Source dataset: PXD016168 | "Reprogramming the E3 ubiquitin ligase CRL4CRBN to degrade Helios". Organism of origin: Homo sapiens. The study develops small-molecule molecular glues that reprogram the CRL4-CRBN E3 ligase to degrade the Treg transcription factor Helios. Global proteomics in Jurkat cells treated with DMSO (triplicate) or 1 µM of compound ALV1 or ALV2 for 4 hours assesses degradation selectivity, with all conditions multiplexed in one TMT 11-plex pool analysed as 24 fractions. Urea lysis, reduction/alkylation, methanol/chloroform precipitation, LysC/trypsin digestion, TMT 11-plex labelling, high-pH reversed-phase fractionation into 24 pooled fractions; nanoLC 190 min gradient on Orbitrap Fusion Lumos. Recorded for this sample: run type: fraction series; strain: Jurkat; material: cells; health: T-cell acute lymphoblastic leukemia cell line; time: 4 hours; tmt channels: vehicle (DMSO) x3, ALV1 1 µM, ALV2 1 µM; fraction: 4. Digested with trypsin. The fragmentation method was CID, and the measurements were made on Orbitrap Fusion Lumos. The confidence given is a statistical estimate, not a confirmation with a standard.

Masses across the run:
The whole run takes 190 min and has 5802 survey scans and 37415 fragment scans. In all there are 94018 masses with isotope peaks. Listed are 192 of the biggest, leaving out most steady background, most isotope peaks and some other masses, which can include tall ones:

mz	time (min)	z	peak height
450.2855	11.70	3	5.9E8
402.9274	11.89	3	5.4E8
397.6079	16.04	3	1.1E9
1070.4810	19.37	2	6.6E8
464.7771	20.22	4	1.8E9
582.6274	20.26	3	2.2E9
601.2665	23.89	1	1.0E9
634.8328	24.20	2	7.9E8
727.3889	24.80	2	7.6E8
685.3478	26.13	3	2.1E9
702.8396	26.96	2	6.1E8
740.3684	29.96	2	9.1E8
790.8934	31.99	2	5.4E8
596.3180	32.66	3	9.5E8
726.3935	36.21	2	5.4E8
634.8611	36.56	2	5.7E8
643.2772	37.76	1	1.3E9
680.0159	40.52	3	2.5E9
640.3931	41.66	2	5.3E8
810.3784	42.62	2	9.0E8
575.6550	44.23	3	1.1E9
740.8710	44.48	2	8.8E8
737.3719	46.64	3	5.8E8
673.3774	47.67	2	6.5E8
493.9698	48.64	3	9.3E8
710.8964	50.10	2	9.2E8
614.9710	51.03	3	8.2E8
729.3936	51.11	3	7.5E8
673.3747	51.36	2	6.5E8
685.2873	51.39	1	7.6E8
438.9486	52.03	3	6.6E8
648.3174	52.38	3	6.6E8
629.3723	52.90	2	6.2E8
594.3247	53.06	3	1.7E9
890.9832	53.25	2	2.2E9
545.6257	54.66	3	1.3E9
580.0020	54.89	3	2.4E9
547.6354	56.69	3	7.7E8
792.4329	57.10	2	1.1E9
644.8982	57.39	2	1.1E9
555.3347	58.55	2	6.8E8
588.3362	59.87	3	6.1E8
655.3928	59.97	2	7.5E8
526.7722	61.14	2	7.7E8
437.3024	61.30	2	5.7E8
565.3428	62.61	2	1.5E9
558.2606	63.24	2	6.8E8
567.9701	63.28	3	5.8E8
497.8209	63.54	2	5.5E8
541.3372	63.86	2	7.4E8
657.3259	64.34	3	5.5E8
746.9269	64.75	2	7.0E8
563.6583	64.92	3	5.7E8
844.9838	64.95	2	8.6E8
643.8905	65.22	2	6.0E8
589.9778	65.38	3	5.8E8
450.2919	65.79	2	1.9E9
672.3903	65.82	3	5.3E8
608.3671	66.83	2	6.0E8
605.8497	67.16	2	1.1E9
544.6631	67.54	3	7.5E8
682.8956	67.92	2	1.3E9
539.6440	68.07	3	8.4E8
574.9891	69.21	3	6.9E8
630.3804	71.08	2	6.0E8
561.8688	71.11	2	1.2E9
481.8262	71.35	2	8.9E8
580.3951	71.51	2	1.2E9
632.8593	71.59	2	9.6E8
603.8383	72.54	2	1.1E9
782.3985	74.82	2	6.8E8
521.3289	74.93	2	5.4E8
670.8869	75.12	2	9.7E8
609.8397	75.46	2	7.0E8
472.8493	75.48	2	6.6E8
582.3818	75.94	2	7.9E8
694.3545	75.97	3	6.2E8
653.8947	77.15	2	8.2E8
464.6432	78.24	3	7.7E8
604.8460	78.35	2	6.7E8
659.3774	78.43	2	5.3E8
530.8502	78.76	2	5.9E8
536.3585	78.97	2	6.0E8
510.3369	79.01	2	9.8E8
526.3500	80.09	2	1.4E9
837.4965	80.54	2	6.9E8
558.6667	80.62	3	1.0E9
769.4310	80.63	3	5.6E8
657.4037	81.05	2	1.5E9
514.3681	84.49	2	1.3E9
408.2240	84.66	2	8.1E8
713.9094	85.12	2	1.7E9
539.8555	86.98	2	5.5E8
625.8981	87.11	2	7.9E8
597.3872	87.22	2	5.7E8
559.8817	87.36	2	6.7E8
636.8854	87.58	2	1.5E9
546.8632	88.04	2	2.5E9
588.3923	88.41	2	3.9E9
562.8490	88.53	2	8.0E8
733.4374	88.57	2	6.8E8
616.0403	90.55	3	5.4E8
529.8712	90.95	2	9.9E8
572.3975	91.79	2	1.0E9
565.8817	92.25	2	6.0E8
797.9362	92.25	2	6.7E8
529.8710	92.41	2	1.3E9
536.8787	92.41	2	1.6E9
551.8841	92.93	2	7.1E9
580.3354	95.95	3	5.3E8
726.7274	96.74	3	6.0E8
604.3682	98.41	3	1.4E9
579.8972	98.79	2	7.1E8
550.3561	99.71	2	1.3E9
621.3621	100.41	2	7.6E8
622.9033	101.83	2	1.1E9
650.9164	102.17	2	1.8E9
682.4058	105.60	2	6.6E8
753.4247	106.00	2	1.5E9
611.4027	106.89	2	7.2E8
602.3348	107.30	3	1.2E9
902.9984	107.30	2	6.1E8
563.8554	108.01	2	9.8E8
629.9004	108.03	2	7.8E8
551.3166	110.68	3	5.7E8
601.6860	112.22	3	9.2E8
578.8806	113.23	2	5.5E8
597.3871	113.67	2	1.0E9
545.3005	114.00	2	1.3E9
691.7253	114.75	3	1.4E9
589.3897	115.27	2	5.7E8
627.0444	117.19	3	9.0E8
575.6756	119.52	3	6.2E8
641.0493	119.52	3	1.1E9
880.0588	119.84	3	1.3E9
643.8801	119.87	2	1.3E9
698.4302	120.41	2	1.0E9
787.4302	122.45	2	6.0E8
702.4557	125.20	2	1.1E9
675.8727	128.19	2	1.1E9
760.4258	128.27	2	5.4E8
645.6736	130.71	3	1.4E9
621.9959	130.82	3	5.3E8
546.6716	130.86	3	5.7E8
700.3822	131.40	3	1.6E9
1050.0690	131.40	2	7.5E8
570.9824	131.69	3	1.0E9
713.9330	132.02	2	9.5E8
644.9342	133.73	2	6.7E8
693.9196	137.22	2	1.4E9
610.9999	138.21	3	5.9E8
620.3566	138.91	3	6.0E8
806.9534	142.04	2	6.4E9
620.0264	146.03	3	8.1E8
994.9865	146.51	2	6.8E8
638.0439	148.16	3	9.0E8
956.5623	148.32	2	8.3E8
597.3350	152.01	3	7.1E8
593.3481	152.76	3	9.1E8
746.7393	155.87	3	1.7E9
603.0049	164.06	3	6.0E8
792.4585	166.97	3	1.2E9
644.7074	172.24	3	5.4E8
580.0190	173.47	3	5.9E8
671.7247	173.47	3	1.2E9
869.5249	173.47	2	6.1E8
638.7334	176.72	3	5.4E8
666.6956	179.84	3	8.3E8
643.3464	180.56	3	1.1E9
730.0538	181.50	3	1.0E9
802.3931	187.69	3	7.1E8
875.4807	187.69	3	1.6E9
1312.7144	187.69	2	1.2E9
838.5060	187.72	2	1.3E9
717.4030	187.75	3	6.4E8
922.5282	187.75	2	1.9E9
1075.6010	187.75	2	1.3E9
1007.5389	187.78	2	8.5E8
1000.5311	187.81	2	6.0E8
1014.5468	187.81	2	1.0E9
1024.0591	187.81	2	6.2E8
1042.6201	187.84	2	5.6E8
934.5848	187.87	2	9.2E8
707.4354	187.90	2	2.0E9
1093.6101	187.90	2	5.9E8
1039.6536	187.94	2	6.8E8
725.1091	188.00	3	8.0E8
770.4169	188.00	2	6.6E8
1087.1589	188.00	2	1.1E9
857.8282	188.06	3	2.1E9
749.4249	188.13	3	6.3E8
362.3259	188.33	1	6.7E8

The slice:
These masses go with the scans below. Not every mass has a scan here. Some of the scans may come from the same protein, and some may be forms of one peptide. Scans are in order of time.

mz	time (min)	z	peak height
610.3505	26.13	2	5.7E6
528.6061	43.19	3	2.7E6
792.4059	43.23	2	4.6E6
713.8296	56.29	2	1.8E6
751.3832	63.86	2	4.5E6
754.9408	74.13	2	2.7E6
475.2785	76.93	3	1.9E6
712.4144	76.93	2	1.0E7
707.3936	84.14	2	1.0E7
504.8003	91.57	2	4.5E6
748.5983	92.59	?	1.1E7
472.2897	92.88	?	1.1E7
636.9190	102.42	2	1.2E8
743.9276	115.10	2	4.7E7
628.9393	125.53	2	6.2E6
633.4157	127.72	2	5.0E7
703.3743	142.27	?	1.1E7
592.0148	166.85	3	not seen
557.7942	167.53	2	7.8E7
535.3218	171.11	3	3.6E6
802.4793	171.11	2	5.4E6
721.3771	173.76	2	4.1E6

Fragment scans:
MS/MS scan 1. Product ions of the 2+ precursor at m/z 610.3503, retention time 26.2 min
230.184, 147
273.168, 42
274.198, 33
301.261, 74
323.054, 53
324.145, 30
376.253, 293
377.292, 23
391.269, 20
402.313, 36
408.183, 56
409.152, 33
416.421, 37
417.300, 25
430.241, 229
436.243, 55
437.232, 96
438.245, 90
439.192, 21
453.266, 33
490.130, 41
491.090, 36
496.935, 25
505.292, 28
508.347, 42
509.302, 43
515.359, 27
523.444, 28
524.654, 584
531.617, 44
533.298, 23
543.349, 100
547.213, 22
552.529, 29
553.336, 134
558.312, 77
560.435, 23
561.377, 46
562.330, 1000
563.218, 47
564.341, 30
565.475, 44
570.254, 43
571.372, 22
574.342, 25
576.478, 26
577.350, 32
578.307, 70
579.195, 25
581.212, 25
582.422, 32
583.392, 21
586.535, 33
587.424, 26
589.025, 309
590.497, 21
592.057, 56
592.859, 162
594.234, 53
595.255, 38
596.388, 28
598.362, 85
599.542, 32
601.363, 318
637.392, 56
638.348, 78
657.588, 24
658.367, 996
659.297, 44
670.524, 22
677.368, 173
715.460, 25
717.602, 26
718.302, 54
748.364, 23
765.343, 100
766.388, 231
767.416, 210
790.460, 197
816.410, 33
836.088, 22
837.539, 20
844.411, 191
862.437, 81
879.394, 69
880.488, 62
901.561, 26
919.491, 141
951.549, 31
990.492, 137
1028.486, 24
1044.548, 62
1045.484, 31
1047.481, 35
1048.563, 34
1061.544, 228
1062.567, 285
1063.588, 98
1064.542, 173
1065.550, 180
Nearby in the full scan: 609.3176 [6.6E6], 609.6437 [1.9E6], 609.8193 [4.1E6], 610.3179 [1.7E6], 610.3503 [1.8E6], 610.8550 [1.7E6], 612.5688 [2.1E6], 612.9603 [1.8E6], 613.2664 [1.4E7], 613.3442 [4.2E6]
Peak labels: 562.33 y3, 677.37 y4, 790.46 y5, 919.49 y6, 430.24 b2, 543.35 b3, 658.37 b4, 844.41 b6, 515.36 a3, 601.36 prec-H2O 2+
Match: (+229.16)-AELDGEK(+229.16) 98%
Protein: Protein bicaudal D homolog 1 (BICD1, Q96G01)

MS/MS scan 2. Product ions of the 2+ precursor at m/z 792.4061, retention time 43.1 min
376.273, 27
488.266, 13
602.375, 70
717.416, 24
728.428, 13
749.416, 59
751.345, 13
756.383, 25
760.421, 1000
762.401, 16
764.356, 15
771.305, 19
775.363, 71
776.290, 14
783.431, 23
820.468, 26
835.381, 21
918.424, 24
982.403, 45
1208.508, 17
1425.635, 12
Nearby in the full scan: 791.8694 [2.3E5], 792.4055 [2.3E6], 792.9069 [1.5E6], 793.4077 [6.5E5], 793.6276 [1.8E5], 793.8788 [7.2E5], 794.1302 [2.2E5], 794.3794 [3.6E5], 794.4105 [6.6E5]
Peak labels: 376.27 y1, 602.38 y3, 749.42 y4, 820.47 y5, 488.27 b2, 764.36 b4, 835.38 b5, 982.40 b6, 1208.51 b8, 918.42 b6-CH4SO, 783.43 prec-H2O 2+
Match: (+229.16)-EEM(+15.99)EAFPEK(+229.16) 99%
Protein: Proteasome assembly chaperone 4 (PSMG4, Q5JS54)

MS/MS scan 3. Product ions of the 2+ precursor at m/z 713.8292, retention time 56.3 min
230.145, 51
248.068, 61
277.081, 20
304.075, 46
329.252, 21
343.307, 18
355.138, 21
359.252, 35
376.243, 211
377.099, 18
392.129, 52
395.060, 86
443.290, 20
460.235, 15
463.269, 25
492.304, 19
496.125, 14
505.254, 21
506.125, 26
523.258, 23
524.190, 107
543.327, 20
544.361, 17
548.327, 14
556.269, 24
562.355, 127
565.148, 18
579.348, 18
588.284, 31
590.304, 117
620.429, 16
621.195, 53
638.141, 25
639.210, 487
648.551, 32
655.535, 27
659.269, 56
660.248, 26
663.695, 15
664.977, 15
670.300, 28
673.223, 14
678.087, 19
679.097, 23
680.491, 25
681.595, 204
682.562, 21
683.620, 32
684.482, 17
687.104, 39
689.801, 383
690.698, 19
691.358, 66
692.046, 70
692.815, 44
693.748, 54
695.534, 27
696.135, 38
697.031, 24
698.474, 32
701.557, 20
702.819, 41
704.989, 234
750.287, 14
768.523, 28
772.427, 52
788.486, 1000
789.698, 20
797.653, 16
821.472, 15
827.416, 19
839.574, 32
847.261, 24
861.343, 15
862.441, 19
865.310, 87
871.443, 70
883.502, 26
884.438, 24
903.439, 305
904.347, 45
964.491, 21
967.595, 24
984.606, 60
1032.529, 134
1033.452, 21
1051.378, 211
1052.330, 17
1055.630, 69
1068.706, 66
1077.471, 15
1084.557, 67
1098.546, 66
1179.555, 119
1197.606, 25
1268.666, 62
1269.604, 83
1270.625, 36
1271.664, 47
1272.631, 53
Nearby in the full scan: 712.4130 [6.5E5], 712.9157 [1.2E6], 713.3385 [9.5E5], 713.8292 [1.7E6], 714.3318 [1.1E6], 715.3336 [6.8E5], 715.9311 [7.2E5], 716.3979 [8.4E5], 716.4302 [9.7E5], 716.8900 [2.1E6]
Peak labels: 562.36 y2, 1032.53 y6, 1179.56 y7, 590.30 y7 2+, 670.30 y8 2+, 248.07 b2, 524.19 b4, 639.21 b5, 865.31 b7, 1051.38 b8, 359.25 y1-NH3, 621.20 b5-H2O, 847.26 b7-H2O
Match: SC(+57.02)FEDPEWK(+229.16) 99%
Protein: Myb-binding protein 1A (MYBBP1A, Q9BQG0)

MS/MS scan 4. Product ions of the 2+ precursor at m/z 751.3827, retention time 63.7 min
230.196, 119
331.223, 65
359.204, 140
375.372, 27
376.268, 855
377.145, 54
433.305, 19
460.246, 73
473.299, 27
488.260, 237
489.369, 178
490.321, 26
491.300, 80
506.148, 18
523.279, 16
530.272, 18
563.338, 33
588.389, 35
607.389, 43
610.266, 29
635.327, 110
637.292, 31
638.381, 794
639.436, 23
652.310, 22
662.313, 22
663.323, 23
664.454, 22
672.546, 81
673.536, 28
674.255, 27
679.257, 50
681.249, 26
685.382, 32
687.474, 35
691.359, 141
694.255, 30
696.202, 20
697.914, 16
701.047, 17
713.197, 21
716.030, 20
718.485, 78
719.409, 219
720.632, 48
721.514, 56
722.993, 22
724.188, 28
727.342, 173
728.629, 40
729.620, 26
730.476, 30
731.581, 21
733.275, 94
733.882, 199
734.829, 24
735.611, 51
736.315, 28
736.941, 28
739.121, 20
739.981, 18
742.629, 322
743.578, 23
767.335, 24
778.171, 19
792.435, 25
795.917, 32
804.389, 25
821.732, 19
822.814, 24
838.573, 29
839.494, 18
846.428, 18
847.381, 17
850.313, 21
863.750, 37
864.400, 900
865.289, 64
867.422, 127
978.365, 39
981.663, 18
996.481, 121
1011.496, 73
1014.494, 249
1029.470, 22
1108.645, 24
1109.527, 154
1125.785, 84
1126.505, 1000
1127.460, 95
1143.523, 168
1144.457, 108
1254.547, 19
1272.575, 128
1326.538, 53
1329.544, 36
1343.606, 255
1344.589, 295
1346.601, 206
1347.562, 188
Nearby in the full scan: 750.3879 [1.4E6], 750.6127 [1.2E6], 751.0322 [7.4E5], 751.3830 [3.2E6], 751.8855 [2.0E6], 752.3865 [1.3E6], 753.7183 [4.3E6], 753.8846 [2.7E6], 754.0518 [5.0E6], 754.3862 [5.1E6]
Peak labels: 376.27 y1, 491.30 y2, 638.38 y3, 867.42 y5, 1014.49 y6, 1143.52 y7, 359.20 b1, 488.26 b2, 635.33 b3, 864.40 b5, 1011.50 b6, 1126.51 b7, 473.30 y2-H2O, 996.48 y6-H2O, 847.38 b5-NH3, 331.22 a1, 460.25 a2, 377.15 int(FND)
Match: (+229.16)-EEFNDFDK(+229.16) 70%; alternatively anything else 30%
Protein: Lysine-specific demethylase 4D (KDM4D, Q6B0I6), if the peptide is right

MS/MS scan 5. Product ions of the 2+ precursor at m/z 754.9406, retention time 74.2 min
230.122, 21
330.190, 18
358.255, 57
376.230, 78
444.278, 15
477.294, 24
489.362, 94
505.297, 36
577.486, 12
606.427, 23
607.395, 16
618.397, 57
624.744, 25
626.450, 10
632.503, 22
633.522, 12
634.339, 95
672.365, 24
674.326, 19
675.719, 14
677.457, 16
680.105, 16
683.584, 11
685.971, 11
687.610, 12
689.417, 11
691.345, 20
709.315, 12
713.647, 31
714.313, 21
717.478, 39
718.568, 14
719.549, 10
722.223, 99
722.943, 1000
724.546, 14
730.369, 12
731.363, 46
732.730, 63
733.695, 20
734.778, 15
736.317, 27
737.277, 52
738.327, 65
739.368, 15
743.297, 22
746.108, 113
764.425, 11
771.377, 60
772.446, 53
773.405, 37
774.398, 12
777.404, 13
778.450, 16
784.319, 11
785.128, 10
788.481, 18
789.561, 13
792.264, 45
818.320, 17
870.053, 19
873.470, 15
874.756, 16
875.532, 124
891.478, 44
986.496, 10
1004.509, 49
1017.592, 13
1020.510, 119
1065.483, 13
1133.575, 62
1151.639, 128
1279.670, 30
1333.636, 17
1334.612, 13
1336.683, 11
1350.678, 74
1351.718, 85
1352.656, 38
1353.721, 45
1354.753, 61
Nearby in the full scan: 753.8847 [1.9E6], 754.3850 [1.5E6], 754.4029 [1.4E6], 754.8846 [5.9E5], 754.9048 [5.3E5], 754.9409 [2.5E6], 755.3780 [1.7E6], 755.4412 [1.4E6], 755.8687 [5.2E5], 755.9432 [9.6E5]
Peak labels: 489.36 y2, 618.40 y3, 717.48 y4, 875.53 y6, 1151.64 y8, 505.30 b2, 634.34 b3, 691.35 b4, 891.48 b6, 1020.51 b7, 1133.58 b8, 674.33 b4-NH3, 774.40 b5-H2O, 873.47 b6-H2O, 477.29 a2
Match: (+229.16)-QFEGTVEIK(+229.16) 99%
Protein: Breast cancer type 2 susceptibility protein (BRCA2, P51587)

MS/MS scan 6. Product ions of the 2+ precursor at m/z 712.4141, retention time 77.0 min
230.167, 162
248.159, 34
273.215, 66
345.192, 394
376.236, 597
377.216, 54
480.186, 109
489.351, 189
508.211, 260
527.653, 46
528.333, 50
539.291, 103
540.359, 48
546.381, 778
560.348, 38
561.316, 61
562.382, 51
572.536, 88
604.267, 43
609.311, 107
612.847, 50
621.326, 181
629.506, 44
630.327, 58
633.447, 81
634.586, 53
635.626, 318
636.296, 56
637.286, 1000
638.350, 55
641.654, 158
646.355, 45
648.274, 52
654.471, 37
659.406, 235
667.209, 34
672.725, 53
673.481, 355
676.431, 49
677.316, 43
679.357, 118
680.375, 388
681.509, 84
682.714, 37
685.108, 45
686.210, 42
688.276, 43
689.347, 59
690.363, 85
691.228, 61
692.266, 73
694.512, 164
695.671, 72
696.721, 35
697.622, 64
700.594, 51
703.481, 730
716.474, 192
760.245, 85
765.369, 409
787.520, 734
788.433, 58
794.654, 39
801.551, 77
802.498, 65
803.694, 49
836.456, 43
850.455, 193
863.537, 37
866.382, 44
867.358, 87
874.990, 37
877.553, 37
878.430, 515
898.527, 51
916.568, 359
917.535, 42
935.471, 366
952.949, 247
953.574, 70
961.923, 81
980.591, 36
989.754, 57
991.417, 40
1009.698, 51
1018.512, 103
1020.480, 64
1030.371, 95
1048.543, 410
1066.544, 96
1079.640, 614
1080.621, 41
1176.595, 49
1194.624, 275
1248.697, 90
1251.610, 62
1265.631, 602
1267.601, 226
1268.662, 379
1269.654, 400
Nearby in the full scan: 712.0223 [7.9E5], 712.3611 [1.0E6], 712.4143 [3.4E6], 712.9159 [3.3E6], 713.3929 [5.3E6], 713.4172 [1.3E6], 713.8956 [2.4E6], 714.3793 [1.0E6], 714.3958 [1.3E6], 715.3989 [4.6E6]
Peak labels: 489.35 y2, 546.38 y3, 716.47 y5, 787.52 y6, 916.57 y7, 1079.64 y8, 345.19 b1, 637.29 b3, 765.37 b5, 878.43 b6, 935.47 b7, 1048.54 b8, 898.53 y7-H2O, 609.31 a3, 850.46 a6, 230.17 cleaved tag
Match: (+229.16)-DYEAGLGLK(+229.16) 99%
Protein: E3 ubiquitin-protein ligase TRIM38 (TRIM38, O00635)

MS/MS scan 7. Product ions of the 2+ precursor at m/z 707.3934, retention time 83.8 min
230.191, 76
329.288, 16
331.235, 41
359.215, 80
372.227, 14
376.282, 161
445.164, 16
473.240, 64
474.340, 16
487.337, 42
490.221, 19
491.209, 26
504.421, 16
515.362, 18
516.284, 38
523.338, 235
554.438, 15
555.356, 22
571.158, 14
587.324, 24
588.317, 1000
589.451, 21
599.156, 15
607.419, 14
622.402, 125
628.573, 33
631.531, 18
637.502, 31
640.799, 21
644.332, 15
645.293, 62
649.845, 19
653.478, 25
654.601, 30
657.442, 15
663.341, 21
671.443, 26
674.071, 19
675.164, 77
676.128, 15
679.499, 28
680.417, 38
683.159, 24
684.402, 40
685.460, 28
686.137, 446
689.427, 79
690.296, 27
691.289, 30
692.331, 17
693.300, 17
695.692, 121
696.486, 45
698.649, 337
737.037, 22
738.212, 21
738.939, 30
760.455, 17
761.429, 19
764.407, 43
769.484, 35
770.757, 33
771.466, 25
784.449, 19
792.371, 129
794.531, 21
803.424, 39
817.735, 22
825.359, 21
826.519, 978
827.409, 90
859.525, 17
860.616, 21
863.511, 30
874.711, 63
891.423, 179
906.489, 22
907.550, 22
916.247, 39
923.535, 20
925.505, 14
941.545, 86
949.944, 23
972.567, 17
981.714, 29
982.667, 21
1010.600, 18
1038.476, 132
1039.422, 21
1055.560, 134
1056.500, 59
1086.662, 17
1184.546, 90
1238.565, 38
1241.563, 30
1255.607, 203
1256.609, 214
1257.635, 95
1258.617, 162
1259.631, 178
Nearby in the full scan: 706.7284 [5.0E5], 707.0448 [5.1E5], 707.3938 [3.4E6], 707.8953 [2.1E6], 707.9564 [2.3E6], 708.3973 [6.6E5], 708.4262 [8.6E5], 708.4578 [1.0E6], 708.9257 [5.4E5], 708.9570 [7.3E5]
Peak labels: 376.28 y1, 523.34 y2, 622.40 y3, 769.48 y4, 826.52 y5, 941.55 y6, 1055.56 y7, 359.22 b1, 473.24 b2, 645.29 b4, 792.37 b5, 891.42 b6, 1038.48 b7, 923.54 y6-H2O
Match: (+229.16)-ENDGFVFK(+229.16) 99%
Protein: M-phase inducer phosphatase 2 (CDC25B, P30305)

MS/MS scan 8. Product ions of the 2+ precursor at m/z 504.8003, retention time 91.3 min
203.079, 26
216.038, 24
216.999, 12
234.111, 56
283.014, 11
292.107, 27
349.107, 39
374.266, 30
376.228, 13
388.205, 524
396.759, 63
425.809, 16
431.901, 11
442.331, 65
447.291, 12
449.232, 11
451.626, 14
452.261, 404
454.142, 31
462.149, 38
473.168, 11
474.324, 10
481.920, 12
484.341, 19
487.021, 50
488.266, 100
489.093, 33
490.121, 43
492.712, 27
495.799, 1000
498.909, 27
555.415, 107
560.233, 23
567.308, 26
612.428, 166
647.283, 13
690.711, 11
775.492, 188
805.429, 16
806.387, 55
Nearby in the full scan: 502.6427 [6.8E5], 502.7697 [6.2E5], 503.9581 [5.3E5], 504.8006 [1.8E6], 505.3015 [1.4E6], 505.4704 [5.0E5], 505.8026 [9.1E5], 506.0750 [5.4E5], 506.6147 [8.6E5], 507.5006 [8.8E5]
Peak labels: 234.11 y2, 442.33 b2, 555.42 b3, 612.43 b4, 775.49 b5, 495.80 prec-H2O 2+
Match: (+229.16)-IVIGYQS 98%
Protein: Eukaryotic translation initiation factor 4E (EIF4E, P06730)

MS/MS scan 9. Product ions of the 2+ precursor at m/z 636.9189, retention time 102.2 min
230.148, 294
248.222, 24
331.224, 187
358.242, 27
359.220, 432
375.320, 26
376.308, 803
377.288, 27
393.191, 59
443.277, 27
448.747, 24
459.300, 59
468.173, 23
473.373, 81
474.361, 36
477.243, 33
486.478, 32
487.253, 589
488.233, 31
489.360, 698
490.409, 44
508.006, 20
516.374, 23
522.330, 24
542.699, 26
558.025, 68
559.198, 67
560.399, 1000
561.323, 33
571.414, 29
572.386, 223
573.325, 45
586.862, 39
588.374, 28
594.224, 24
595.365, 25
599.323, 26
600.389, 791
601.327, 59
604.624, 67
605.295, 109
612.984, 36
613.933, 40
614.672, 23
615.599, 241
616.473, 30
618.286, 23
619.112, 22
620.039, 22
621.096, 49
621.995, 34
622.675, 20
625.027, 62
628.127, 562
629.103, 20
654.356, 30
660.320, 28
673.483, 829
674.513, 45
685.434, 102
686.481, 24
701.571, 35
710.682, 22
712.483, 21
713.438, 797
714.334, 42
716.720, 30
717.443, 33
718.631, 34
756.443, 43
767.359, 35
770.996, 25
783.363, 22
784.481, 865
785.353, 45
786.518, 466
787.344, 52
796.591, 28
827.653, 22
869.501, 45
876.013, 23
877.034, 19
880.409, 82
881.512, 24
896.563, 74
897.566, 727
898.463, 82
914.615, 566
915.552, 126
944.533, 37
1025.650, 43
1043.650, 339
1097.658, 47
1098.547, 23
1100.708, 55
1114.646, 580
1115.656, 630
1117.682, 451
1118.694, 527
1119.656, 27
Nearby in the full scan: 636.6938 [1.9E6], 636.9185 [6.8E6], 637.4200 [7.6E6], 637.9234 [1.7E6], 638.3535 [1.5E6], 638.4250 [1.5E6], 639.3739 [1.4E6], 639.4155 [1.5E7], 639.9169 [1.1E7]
Peak labels: 489.36 y2, 560.40 y3, 673.48 y4, 914.62 y6, 359.22 b1, 713.44 b4, 784.48 b5, 897.57 b6, 331.22 a1
Match: (+229.16)-EQLIALK(+229.16) 50%; alternatively (+229.16)-EQLLALK(+229.16) 50%
Mass alone cannot separate the I and L versions.
Protein: N-acetylglucosamine-1-phosphotransferase subunits alpha/beta (GNPTAB, Q3T906) (or a close relative)

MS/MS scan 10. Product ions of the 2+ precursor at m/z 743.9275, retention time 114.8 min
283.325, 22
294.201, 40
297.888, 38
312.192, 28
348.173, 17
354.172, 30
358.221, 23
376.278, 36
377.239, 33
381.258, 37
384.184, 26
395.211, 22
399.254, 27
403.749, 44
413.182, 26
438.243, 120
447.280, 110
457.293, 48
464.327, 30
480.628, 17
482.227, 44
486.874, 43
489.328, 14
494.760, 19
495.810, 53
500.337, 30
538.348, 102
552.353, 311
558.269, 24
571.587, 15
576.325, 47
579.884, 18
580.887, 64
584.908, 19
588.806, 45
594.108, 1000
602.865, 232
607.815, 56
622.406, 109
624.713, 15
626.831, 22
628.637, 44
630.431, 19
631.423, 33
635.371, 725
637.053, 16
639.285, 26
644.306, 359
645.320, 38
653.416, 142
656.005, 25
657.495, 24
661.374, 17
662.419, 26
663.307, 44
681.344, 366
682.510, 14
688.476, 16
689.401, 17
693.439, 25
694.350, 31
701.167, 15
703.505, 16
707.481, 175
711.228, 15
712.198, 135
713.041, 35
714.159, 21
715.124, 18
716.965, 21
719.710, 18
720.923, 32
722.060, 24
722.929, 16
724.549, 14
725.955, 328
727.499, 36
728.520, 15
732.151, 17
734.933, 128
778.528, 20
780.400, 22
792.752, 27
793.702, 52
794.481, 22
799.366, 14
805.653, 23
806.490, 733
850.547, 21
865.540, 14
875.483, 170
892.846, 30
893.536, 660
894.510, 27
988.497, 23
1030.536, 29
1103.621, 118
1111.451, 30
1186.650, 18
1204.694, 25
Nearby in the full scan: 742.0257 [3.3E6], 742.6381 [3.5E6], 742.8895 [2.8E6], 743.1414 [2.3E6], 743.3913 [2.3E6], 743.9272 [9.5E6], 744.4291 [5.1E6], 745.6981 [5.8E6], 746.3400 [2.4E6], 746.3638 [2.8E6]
Peak labels: 384.18 y3, 681.34 y6, 780.40 y7, 1030.54 y9, 358.22 b1, 457.29 b2, 806.49 b5, 403.75 b5 2+, 893.54 b6, 447.28 b6 2+, 495.81 b7 2+, 552.35 b8 2+, 1204.69 b9, 602.87 b9 2+, 653.42 b10 2+, 663.31 y6-H2O, 875.48 y8-H2O, 576.33 b3-H2O, 689.40 b4-H2O, 865.54 a6, 734.93 prec-H2O 2+, 312.19 int(PLT)
Match: (+229.16)-QVHLVSPLTTY 99%
Protein: Lipid scramblase CLPTM1L (CLPTM1L, Q96KA5)

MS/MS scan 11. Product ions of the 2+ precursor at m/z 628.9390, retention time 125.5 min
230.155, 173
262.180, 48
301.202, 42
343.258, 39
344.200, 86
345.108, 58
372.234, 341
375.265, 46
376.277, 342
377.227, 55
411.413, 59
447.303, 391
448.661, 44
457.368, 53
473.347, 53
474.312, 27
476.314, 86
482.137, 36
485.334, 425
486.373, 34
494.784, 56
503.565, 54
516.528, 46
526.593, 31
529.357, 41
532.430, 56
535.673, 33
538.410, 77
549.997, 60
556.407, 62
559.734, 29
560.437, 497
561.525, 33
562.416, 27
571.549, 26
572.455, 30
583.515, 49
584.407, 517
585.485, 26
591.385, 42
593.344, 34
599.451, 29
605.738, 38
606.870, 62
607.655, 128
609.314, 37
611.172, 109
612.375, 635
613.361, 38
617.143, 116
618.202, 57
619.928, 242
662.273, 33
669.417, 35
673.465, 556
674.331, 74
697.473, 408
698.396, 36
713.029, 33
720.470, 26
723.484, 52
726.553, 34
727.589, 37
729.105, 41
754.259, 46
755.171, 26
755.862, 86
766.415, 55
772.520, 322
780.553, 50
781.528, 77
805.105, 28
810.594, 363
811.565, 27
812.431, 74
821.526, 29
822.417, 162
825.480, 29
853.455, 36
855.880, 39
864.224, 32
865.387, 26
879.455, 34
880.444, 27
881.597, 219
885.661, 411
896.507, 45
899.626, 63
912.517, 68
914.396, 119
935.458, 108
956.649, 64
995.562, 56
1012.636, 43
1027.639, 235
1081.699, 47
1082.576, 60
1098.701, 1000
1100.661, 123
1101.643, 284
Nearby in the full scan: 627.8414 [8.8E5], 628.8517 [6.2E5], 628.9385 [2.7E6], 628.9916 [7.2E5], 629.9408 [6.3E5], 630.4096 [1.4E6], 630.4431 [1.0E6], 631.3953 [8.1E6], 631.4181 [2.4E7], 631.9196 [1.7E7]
Peak labels: 376.28 y1, 447.30 y2, 673.47 y4, 343.26 b1, 584.41 b3, 697.47 b4, 810.59 b5, 881.60 b6, 556.41 a3, 619.93 prec-H2O 2+
Match: (+229.16)-LLQLIAK(+229.16) 95%
Protein: F-box only protein 25 (FBXO25, Q8TCJ0)

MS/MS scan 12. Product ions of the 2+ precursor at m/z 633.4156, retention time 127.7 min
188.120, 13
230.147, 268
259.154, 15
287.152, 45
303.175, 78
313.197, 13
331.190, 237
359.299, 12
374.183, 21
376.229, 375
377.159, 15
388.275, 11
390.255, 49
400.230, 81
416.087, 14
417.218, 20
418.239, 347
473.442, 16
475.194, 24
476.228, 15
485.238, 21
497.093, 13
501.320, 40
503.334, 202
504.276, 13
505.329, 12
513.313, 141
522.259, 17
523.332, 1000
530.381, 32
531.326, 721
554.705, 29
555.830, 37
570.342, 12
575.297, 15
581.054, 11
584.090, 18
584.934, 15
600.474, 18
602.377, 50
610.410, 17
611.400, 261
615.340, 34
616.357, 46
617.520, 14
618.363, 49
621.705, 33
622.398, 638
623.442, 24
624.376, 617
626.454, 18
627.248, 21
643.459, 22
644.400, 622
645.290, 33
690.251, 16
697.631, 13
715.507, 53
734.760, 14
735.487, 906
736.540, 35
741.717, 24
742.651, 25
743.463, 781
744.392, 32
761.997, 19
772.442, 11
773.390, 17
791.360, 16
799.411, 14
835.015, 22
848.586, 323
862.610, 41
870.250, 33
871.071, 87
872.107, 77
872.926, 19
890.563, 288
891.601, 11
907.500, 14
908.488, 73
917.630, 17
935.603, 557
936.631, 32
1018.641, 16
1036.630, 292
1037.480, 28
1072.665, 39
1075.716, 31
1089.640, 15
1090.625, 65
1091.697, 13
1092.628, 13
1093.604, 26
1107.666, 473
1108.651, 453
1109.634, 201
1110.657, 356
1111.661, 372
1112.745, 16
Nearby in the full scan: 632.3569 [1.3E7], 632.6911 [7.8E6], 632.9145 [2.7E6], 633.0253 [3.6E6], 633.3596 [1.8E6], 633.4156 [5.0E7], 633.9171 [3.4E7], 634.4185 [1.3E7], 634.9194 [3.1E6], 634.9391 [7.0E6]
Peak labels: 523.33 y2, 622.40 y3, 735.49 y4, 848.59 y5, 935.60 y6, 418.24 b2, 531.33 b3, 644.40 b4, 743.46 b5, 890.56 b6, 505.33 y2-H2O, 400.23 b2-H2O, 513.31 b3-H2O, 390.26 a2, 503.33 a3, 624.38 prec-H2O 2+
Match: (+229.16)-TSILVFK(+229.16) 99%
Protein: Serine/threonine-protein kinase RIO1 (RIOK1, Q9BRS2)

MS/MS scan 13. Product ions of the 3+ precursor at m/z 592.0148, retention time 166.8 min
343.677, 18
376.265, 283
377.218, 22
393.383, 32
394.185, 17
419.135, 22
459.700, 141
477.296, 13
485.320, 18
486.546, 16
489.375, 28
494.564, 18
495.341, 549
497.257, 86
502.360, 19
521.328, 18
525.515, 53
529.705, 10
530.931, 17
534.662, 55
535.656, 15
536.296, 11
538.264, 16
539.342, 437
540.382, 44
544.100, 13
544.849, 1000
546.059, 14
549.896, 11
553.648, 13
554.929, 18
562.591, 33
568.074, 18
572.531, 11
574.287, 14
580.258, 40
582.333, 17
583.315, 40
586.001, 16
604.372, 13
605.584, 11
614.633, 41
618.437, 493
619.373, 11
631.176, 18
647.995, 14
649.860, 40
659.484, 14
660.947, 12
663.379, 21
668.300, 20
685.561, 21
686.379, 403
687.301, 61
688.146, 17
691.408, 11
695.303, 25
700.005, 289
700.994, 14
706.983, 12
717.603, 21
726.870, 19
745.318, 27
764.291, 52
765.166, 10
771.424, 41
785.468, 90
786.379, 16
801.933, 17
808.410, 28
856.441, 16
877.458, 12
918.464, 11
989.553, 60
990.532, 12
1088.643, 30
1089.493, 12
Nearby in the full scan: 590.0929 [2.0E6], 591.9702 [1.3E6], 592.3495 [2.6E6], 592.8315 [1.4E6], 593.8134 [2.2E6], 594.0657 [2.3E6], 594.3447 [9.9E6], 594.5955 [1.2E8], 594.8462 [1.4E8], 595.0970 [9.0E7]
Peak labels: 376.27 y1, 539.34 y2, 686.38 y3, 785.47 y4, 485.32 b3, 771.42 b6, 989.55 b8, 1088.64 b9, 521.33 y2-H2O, 586.00 prec-H2O 3+
Match: (+229.16)-ALATGQFAVFYK(+229.16) 90%
Protein: Mitochondrial tRNA-specific 2-thiouridylase 1 (TRMU, O75648)

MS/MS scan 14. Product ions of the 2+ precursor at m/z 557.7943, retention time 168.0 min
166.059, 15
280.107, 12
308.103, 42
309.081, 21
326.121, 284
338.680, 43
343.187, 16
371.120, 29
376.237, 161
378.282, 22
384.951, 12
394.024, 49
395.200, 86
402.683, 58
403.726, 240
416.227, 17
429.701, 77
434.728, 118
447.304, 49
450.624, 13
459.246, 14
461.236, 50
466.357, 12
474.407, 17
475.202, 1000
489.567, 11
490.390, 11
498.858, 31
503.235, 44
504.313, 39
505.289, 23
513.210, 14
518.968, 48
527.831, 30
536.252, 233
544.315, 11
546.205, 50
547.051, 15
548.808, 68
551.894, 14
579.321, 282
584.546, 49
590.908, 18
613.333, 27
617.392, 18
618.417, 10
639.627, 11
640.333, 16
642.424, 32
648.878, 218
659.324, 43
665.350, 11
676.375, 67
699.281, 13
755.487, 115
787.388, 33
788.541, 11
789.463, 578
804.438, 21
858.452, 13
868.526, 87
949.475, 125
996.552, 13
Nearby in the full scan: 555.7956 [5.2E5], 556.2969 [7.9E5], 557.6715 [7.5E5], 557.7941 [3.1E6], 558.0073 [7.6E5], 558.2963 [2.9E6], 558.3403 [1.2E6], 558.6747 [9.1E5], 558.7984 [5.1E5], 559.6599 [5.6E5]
Peak labels: 326.12 y2, 536.25 y4, 699.28 y5, 579.32 b3, 676.38 b4, 789.46 b5, 949.48 b6, 308.10 y2-H2O, 548.81 prec-H2O 2+, 461.24 int(SYPL)
Match: (+229.16)-VSYPLC(+57.02)F 95%
Protein: Glia maturation factor gamma (GMFG, O60234) (or a close relative)

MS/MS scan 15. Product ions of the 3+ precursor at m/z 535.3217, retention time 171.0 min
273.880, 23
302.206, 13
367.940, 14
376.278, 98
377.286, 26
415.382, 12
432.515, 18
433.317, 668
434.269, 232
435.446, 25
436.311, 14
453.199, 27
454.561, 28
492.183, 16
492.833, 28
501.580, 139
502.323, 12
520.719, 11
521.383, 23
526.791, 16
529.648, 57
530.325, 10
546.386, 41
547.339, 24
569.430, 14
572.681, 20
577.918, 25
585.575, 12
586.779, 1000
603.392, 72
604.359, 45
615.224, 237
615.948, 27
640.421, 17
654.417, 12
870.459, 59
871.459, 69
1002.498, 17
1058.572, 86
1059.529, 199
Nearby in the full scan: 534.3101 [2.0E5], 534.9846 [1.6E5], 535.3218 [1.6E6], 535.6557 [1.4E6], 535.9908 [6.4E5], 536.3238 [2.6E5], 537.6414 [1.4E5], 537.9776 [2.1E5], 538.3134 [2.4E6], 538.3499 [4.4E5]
Peak labels: 376.28 y1, 546.39 y3, 603.39 y4, 302.21 y4 2+, 569.43 b3, 1058.57 b8, 529.65 prec-NH3 3+, 377.29 y1 iso1
Match: (+229.16)-LLLADDMGLGK(+229.16) 90%
Protein: SWI/SNF-related matrix-associated actin-dependent regulator of chromatin subfamily A-like protein 1 (SMARCAL1, Q9NZC9)

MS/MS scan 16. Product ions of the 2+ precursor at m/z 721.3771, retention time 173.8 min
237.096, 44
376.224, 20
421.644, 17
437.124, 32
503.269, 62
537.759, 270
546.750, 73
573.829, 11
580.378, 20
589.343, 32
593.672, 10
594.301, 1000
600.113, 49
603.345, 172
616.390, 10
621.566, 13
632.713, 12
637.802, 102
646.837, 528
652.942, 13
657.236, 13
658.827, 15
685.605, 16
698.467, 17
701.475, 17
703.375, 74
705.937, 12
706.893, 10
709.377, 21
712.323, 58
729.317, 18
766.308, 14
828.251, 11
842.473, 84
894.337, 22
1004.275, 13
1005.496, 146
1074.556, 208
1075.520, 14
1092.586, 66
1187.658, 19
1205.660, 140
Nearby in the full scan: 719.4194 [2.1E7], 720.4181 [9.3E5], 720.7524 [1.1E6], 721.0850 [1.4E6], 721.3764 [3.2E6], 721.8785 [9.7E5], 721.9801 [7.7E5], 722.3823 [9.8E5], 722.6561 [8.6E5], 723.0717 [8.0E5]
Peak labels: 237.10 y2, 842.47 b5, 1092.59 b7, 1205.66 b8, 1074.56 b7-H2O, 1075.52 b7-NH3, 1187.66 b8-H2O
Match: (+229.16)-QIEELYSISM 90%
Protein: Long-chain-fatty-acid--CoA ligase 6 (ACSL6, Q9UKU0)

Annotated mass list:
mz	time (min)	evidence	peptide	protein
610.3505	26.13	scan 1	(+229.16)-AELDGEK(+229.16)	BICD1
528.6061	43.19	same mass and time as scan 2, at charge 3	(+229.16)-EEM(+15.99)EAFPEK(+229.16)	PSMG4
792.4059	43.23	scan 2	(+229.16)-EEM(+15.99)EAFPEK(+229.16)	PSMG4
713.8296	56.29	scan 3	SC(+57.02)FEDPEWK(+229.16)	MYBBP1A
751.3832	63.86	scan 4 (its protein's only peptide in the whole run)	(+229.16)-EEFNDFDK(+229.16) (uncertain)	KDM4D, if the peptide is right (rests on one peptide)
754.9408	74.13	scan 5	(+229.16)-QFEGTVEIK(+229.16)	BRCA2
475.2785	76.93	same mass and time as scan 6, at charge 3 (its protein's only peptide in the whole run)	(+229.16)-DYEAGLGLK(+229.16)	TRIM38 (rests on one peptide)
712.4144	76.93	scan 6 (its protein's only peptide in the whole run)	(+229.16)-DYEAGLGLK(+229.16)	TRIM38 (rests on one peptide)
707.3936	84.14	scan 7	(+229.16)-ENDGFVFK(+229.16)	CDC25B
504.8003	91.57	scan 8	(+229.16)-IVIGYQS	EIF4E
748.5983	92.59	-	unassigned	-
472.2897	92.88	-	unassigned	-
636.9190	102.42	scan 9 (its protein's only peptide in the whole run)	(+229.16)-EQLIALK(+229.16) (I or L uncertain)	GNPTAB (or a close relative) (rests on one peptide)
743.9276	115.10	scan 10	(+229.16)-QVHLVSPLTTY	CLPTM1L
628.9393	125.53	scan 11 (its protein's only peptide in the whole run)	(+229.16)-LLQLIAK(+229.16)	FBXO25 (rests on one peptide)
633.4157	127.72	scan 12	(+229.16)-TSILVFK(+229.16)	RIOK1
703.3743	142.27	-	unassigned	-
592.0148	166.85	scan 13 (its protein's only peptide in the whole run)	(+229.16)-ALATGQFAVFYK(+229.16)	TRMU (rests on one peptide)
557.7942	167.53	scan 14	(+229.16)-VSYPLC(+57.02)F	GMFG (or a close relative)
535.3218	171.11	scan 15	(+229.16)-LLLADDMGLGK(+229.16)	SMARCAL1
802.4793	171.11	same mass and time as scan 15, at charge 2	(+229.16)-LLLADDMGLGK(+229.16)	SMARCAL1
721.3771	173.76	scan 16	(+229.16)-QIEELYSISM	ACSL6